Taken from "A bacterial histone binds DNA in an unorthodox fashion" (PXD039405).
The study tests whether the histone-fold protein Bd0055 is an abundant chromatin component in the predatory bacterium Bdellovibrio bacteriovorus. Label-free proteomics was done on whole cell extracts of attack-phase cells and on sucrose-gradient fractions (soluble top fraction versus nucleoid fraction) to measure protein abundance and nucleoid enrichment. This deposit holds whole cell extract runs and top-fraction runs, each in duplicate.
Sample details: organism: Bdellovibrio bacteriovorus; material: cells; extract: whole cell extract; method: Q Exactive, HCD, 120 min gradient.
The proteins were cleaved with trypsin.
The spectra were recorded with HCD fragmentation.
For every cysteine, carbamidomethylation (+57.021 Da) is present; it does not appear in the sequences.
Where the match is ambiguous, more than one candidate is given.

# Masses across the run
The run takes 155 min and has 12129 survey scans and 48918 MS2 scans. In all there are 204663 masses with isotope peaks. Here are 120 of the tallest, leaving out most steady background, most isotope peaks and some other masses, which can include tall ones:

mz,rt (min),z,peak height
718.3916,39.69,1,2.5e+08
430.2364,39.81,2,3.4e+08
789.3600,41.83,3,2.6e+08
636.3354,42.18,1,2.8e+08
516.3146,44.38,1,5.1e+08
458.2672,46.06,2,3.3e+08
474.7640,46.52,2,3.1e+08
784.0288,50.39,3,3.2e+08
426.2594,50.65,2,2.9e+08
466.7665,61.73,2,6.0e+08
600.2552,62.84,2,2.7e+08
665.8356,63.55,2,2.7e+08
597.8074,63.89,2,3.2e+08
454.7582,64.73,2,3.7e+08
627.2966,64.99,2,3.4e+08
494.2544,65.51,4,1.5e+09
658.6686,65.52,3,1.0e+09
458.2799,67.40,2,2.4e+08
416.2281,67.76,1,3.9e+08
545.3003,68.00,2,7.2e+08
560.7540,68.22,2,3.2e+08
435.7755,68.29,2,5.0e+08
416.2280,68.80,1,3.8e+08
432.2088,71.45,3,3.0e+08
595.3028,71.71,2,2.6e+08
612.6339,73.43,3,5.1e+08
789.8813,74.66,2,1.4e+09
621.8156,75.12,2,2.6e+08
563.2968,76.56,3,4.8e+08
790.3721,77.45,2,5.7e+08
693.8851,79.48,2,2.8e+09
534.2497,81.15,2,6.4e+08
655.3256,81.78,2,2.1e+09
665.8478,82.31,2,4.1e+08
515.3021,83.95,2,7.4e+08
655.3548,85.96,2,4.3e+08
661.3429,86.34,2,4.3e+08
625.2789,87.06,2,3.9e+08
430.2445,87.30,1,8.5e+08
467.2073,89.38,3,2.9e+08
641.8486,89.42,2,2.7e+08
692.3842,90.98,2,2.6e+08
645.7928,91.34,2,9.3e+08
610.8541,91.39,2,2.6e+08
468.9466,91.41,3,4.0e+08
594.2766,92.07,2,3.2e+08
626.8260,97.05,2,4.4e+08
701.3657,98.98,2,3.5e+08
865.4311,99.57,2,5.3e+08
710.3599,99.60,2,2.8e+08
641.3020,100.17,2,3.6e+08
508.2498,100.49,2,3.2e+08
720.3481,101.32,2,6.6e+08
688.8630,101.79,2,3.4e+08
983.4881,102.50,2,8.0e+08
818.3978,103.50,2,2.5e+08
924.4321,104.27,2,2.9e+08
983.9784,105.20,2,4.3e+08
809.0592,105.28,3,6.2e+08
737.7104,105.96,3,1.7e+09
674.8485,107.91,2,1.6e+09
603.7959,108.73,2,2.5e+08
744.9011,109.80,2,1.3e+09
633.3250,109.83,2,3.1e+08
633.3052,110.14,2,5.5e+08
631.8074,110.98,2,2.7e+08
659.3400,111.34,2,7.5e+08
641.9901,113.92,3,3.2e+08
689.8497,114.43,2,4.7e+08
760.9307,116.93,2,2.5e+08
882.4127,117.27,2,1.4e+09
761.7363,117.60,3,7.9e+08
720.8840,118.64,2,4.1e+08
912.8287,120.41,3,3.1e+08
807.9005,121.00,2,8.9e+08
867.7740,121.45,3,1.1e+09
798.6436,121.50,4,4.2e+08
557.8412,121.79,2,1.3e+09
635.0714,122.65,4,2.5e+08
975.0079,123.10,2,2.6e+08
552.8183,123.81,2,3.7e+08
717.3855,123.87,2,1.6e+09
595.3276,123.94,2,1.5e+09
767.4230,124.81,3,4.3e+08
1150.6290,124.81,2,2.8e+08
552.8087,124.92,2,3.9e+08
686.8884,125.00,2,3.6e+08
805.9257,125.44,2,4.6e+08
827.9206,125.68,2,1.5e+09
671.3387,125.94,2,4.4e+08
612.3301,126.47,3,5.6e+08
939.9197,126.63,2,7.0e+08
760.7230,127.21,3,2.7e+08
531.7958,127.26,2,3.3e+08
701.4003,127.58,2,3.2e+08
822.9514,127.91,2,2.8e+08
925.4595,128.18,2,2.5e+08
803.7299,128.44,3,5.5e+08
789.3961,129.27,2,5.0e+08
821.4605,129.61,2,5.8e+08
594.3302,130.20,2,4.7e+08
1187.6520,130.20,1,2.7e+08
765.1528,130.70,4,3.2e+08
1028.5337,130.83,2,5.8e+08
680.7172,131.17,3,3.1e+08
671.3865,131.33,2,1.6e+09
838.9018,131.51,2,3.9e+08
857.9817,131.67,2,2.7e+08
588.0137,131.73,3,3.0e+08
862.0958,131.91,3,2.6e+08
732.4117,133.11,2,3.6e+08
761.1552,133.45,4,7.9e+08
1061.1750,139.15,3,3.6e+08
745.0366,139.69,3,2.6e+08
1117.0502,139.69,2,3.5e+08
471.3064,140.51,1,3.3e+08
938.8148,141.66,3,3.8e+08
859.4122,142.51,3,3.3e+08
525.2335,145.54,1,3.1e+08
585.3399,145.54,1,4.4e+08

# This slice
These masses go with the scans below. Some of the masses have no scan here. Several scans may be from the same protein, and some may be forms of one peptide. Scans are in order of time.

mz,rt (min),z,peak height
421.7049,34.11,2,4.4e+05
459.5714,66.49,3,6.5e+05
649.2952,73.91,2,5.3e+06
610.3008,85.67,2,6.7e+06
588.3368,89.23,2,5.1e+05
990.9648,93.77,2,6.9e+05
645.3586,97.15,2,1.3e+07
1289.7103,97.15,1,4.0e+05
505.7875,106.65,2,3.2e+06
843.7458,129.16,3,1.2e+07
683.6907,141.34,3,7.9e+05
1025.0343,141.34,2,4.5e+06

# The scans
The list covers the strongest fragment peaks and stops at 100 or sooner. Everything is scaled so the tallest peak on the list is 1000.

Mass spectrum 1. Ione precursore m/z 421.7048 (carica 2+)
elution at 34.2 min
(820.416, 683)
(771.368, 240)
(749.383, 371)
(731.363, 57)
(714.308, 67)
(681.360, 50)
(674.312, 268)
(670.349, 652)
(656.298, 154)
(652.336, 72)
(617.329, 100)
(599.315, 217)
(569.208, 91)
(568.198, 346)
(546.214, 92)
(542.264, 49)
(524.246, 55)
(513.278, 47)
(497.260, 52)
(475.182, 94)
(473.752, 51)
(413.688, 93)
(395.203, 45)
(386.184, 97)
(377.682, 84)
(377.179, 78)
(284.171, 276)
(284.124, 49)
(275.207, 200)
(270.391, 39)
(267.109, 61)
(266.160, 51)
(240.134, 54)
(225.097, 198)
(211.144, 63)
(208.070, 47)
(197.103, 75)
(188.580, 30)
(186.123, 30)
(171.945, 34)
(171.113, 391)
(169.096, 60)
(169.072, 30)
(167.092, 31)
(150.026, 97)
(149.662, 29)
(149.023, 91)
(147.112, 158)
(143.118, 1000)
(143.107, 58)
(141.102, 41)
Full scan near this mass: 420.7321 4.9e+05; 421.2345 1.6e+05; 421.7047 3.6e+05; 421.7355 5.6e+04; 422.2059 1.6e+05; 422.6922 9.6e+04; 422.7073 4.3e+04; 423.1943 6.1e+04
Potential peptides: unknown

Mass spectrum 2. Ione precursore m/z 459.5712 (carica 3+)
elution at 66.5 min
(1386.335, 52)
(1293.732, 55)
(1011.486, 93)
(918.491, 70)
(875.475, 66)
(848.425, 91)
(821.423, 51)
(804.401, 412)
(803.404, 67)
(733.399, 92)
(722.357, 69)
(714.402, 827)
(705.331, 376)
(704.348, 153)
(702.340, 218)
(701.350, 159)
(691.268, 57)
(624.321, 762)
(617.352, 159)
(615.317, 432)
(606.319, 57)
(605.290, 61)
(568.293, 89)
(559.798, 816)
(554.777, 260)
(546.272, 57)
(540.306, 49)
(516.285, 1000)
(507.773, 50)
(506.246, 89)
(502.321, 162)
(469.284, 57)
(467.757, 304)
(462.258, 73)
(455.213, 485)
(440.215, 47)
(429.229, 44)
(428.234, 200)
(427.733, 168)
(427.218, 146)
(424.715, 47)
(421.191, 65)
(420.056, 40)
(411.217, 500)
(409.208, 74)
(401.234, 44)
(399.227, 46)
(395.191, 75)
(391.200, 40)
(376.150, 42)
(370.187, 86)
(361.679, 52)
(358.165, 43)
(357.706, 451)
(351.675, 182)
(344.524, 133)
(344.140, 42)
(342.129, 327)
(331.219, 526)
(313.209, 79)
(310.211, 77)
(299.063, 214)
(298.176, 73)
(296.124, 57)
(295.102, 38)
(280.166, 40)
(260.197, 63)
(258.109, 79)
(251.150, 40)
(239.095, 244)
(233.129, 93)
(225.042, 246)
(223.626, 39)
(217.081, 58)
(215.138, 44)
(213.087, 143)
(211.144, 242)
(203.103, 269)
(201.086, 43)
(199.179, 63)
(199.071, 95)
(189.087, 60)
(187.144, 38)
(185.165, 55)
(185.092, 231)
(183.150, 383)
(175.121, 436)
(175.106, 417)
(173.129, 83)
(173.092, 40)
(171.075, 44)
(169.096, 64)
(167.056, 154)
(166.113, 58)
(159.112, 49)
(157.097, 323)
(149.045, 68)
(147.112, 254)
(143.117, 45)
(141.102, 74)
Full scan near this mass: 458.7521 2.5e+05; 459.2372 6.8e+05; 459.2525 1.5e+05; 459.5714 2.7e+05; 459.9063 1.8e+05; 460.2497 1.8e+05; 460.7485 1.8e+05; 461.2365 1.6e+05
Potential peptides:
* GAESPIVFEDRR with an M+1 precursor (secure, 99%)
Ion assignments: y8(2+) at 516.29, y9(2+) at 559.80, y10(2+) at 624.32, y2 at 331.22, y6(2+) at 411.22, y1 at 175.12, y10-H2O(2+) at 615.32, y6-NH3 at 804.40, y5-NH3 at 705.33, y7(2+) at 467.76, y3-H2O at 428.23, internal PIVFED at 701.35, y5-H2O at 704.35, internal ESPI at 427.22, b3 at 258.11, y2-H2O at 313.21, internal PIV at 310.21, internal SPI at 298.18, y5 at 722.36, y6-H2O at 803.40, y2(2+) at 166.11, y5(2+) at 361.68, y6 at 821.42, y8-NH3(2+) at 507.77, internal SPI-H2O at 280.17, y3(2+) at 223.63

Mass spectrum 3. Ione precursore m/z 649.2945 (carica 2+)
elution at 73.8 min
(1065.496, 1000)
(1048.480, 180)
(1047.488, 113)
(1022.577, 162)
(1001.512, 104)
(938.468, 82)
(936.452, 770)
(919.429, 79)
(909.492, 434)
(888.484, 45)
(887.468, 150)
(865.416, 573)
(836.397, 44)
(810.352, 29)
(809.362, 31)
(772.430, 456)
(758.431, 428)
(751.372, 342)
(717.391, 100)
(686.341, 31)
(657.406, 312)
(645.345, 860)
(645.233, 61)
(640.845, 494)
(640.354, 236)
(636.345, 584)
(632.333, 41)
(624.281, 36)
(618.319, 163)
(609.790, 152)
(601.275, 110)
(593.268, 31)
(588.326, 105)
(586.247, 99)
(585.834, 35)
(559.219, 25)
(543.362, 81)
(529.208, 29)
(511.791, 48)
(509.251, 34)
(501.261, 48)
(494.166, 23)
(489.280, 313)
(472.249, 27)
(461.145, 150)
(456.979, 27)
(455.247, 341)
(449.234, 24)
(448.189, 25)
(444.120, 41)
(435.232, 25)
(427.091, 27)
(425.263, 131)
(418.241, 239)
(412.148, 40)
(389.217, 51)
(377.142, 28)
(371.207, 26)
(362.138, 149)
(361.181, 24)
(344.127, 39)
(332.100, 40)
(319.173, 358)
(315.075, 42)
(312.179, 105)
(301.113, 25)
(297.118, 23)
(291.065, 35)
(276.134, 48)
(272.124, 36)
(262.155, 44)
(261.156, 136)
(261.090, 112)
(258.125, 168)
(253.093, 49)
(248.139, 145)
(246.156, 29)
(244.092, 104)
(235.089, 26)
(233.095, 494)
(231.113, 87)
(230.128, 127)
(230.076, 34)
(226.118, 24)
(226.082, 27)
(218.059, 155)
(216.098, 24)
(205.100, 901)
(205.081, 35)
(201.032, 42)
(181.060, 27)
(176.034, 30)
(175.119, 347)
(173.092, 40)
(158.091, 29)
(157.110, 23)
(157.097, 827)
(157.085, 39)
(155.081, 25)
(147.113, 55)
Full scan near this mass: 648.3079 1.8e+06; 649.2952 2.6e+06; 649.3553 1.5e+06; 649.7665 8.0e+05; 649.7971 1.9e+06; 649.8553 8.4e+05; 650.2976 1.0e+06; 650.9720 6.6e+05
Potential peptides:
* TMEANDFAVGSR (secure, 99%)
Ion assignments: y10 at 1065.50, a2 at 205.10, internal VG at 157.10, y9 at 936.45, y6 at 636.35, y8 at 865.42, b2 at 233.10, y3 at 319.17, y1 at 175.12, y7 at 751.37, y5 at 489.28, y4 at 418.24, b3 at 362.14, y10-H2O at 1047.49, internal ME at 261.09, y9-NH3 at 919.43, b3-H2O at 344.13, internal ND at 230.08, y1-NH3 at 158.09, b5-H2O at 529.21, y5-NH3 at 472.25, internal AND at 301.11, y1-H2O at 157.11

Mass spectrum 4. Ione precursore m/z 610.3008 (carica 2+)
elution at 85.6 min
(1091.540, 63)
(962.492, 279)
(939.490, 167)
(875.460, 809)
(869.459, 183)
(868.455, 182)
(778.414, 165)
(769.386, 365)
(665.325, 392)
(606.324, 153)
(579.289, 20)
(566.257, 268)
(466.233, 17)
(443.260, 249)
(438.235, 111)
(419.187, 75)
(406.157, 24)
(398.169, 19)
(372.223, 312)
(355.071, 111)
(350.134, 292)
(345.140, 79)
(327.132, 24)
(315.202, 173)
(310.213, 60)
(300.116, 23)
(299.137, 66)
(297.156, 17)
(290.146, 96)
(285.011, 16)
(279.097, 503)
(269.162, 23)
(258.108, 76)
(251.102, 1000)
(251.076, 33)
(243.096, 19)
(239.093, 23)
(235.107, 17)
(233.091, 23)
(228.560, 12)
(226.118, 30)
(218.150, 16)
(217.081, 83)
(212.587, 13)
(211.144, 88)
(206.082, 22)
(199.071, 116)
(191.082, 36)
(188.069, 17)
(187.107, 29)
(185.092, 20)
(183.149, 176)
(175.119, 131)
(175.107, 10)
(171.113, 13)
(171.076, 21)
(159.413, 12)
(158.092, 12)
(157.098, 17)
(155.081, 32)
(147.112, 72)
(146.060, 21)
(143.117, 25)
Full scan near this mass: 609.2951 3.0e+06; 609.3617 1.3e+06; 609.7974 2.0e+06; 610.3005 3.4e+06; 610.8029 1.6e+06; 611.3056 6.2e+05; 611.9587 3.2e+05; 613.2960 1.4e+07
Potential peptides:
* GAESPIVFEDR (secure, 99%)
Ion assignments: y7 at 875.46, y5 at 665.33, y8 at 962.49, y4 at 566.26, y6 at 778.41, y1 at 175.12, y7(2+) at 438.24, y2 at 290.15, b4 at 345.14, b3 at 258.11, y3 at 419.19, y9 at 1091.54, internal PIV at 310.21, b4-H2O at 327.13, y1-NH3 at 158.09

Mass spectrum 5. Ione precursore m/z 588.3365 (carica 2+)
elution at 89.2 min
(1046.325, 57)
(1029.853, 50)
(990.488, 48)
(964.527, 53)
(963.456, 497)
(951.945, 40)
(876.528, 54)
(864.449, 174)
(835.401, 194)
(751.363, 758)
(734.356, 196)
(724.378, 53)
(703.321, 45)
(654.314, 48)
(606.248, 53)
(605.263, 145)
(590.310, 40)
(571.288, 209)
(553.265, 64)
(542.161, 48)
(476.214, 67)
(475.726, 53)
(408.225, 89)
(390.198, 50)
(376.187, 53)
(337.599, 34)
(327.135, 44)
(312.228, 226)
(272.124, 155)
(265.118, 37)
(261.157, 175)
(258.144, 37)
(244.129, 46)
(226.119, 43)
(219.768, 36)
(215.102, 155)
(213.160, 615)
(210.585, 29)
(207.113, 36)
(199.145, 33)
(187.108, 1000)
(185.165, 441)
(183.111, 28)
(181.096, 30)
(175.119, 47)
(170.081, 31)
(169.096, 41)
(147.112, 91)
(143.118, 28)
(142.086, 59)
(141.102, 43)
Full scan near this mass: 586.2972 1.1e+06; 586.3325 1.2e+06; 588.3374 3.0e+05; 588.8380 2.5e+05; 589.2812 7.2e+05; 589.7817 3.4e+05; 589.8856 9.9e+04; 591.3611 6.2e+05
Potential peptides:
* LVVIPTYNEK (secure, 98%)
Ion assignments: y6 at 751.36, b2 at 213.16, a2 at 185.17, b3 at 312.23, y7 at 864.45, y1 at 147.11, internal PTYN at 476.21, y4 at 553.27, y6(2+) at 376.19, y3 at 390.20, y5 at 654.31, y2-H2O at 258.14

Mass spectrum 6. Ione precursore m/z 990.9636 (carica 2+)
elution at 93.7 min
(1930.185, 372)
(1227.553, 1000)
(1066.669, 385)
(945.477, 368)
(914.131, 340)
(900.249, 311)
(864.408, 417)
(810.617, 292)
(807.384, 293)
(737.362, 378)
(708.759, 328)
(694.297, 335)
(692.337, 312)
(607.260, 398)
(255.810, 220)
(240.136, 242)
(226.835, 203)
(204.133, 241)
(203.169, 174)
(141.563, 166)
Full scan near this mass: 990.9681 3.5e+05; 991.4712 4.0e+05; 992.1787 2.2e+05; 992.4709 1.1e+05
Potential peptides:
* QGVQNNLSFEGLSSSNDGK (probable, 90%)
Ion assignments: y12 at 1227.55, y9 at 864.41, y6 at 607.26, b7-NH3 at 737.36, y7 at 694.30, y8 at 807.38, y2 at 204.13

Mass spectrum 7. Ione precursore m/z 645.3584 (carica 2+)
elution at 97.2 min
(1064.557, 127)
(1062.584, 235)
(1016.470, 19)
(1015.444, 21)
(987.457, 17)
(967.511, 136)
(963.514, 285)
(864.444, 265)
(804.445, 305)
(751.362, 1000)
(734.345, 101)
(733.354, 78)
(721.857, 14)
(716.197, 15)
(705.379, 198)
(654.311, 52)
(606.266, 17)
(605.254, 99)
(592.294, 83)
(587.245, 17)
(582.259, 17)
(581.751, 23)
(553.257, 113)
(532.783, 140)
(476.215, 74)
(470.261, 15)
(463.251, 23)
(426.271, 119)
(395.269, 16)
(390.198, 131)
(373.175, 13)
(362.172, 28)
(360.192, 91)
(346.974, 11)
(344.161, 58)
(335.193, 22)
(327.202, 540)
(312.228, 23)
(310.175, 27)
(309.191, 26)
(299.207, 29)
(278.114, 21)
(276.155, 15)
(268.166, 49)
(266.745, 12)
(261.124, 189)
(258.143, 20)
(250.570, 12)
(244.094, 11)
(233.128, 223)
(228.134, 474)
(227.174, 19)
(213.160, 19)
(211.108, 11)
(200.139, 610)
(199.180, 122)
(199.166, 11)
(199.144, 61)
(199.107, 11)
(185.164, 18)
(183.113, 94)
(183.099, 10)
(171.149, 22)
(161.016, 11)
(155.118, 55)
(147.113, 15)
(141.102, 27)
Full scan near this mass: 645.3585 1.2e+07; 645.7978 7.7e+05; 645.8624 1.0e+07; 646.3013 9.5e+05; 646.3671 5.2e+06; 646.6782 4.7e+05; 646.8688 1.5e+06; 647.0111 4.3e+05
Relative to scan 5, this peptide measures about 114.04 Da heavier. The peaks in common include scan 5's y1, y3, y4, y5, y6 and y7. Moved by the same mass: scan 5's b2 to 327.20 (b3 here), b3 to 426.27 (b4 here).
Potential peptides:
* NLVVIPTYNEK (secure, 99%)
Ion assignments: y6 at 751.36, a2 at 200.14, b3 at 327.20, b2 at 228.13, y8 at 963.51, y7 at 864.44, y9 at 1062.58, y3 at 390.20, b4 at 426.27, y4 at 553.26, internal PTYNE at 605.25, y6-H2O at 733.35, internal PTYN at 476.22, internal VV at 199.14, internal PTY-H2O at 344.16, y5 at 654.31, a3 at 299.21, internal PTY at 362.17, b3-NH3 at 310.18, b3-H2O at 309.19, internal LVV at 312.23, internal VV-CO at 171.15, internal YN at 278.11, y2-H2O at 258.14, internal LV at 213.16, internal LV-CO at 185.16, y1 at 147.11, y2 at 276.16, y3-NH3 at 373.18, internal NE at 244.09, b2-NH3 at 211.11, internal PT at 199.11

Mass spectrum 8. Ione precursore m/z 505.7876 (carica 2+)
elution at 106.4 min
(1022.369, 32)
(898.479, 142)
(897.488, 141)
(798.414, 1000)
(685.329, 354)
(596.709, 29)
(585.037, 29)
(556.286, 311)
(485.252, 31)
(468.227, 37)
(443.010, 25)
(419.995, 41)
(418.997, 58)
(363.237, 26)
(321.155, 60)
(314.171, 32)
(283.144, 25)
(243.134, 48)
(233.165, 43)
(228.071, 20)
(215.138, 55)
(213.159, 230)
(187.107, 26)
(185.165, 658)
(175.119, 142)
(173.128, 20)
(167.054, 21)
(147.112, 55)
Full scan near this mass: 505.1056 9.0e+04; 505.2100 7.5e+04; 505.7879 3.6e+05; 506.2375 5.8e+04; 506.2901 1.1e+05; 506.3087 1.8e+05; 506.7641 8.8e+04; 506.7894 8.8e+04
Potential peptides:
* IVLEAFYR (favoured, 70%)
* IVIEAFYR (outside chance, 25%)
Ion assignments (first sequence): y6 at 798.41, a2 at 185.17, y5 at 685.33, y4 at 556.29, b2 at 213.16, y1 at 175.12, y7 at 897.49, y2-NH3 at 321.16, internal LE-CO at 215.14, internal LE at 243.13, y3-NH3 at 468.23, internal LEA at 314.17, y3 at 485.25

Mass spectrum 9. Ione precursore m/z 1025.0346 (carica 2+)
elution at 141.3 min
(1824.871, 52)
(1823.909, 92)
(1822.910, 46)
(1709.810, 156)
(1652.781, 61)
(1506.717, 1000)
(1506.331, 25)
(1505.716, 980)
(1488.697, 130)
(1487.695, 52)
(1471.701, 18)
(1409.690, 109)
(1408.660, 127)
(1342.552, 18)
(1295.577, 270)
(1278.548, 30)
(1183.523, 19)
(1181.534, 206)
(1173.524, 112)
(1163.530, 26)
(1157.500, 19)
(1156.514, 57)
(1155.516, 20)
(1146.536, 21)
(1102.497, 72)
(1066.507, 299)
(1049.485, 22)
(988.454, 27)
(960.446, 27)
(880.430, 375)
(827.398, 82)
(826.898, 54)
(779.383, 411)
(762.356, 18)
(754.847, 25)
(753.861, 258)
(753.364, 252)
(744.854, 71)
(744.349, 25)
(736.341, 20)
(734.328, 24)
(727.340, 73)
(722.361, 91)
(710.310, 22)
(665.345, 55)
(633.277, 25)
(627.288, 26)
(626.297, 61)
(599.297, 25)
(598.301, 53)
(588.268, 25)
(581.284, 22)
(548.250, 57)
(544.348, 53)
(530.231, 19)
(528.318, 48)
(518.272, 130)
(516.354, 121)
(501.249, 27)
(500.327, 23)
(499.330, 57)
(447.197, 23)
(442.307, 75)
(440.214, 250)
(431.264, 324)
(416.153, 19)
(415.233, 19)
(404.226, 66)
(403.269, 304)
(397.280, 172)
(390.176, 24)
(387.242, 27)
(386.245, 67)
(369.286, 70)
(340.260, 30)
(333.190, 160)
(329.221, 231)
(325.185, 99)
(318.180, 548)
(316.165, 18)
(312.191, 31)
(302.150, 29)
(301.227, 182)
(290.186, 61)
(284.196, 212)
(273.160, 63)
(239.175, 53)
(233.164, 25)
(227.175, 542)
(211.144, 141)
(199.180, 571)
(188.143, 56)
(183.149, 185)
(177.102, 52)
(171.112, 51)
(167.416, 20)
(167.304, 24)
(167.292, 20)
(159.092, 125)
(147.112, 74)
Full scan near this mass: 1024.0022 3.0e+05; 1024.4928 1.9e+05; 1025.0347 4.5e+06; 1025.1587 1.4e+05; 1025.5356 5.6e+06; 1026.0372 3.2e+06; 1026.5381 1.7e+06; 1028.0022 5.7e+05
Potential peptides:
* LILGFPLNDWTGGFNAWK (secure, 99%)
Ion assignments: y13 isotope at 1506.72, y13 at 1505.72, a2 at 199.18, internal LGF at 318.18, b2 at 227.18, y7 at 779.38, y8 at 880.43, internal ILGF at 431.26, y9 at 1066.51, y11 at 1295.58, y13(2+) isotope at 753.86, y13(2+) at 753.36, internal PLND at 440.21, internal ILG at 284.20, y10 at 1181.53, internal PL-CO at 183.15, b4 at 397.28, y2 at 333.19, y15 at 1709.81, internal PL at 211.14, y4 at 518.27, y13-NH3 at 1488.70, y12 at 1408.66, immonium W at 159.09, a5 at 516.35, internal PLN at 325.19, y6 at 722.36, y14(2+) isotope at 827.40, y1 at 147.11, internal PLNDWT at 727.34, y13-NH3(2+) at 744.85, a4 at 369.29, y3 at 404.23, y14 at 1652.78, y5 at 665.35, y14(2+) at 826.90, b5 at 544.35, y13-H2O at 1487.70, internal LG at 171.11, b3 at 340.26, y11-NH3 at 1278.55, internal GFP at 302.15, y4-NH3 at 501.25, y10-H2O at 1163.53, y13-H2O(2+) at 744.35, internal GFNA at 390.18, y9-NH3 at 1049.49, internal LGFP at 415.23, internal NDW at 416.15, y2-NH3 at 316.17, y7-NH3 at 762.36

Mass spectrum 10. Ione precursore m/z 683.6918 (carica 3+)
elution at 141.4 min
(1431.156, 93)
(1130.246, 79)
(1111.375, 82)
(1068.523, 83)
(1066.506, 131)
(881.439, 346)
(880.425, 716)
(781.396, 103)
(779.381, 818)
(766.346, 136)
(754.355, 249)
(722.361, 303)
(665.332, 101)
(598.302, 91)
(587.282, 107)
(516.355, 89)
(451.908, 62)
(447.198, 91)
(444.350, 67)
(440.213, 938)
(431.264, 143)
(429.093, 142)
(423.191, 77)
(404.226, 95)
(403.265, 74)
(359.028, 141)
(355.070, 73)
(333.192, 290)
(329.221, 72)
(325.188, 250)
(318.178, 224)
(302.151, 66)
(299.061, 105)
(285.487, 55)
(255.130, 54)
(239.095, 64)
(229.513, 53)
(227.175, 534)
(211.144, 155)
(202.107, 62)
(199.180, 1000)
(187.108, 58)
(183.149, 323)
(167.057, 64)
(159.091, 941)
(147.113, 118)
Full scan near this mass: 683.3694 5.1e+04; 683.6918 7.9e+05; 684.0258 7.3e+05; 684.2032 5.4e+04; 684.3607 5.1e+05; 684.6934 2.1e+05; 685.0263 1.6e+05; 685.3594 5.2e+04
The same neutral mass as scan 9, at another charge and at about the same time. The peaks in common include scan 9's y1, y2, y3, y5, y6, y7, y8 and y9.
Potential peptides:
* LILGFPLNDWTGGFNAWK (secure, 99%)
Ion assignments: a2 at 199.18, immonium W at 159.09, internal PLND at 440.21, y7 at 779.38, y8 at 880.43, b2 at 227.18, internal PL-CO at 183.15, y6 at 722.36, y2 at 333.19, internal PLN at 325.19, internal LGF at 318.18, internal PL at 211.14, internal ILGF at 431.26, y9 at 1066.51, y1 at 147.11, y5 at 665.33, y3 at 404.23, internal GFP at 302.15

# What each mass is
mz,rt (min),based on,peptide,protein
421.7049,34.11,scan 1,unlabelled,-
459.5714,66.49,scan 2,GAESPIVFEDRR with an M+1 precursor,Putative glycosyl transferase (Q6MMR3)
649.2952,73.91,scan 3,TMEANDFAVGSR,Putative glycosyl transferase (Q6MMR3)
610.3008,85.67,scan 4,GAESPIVFEDR,Putative glycosyl transferase (Q6MMR3)
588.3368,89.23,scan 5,LVVIPTYNEK,Putative glycosyl transferase (Q6MMR3)
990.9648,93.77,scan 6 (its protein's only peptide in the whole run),QGVQNNLSFEGLSSSNDGK,Phytase-like domain-containing protein (Q6MI76) (rests on one peptide)
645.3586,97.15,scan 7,NLVVIPTYNEK,Putative glycosyl transferase (Q6MMR3)
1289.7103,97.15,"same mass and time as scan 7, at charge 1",NLVVIPTYNEK,Putative glycosyl transferase (Q6MMR3)
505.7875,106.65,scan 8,IVLEAFYR (I or L uncertain),Putative glycosyl transferase (Q6MMR3)
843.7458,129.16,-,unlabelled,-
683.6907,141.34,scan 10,LILGFPLNDWTGGFNAWK,Putative glycosyl transferase (Q6MMR3)
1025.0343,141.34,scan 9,LILGFPLNDWTGGFNAWK,Putative glycosyl transferase (Q6MMR3)

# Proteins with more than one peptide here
- Scans 2, 3, 4, 5, 7, 8, 9 and 10: 7 peptides of Putative glycosyl transferase (Bd1561, Q6MMR3). These scans cover residues 3-13, 107-118, 145-162, 196-207 and 217-224 of its 231 residues.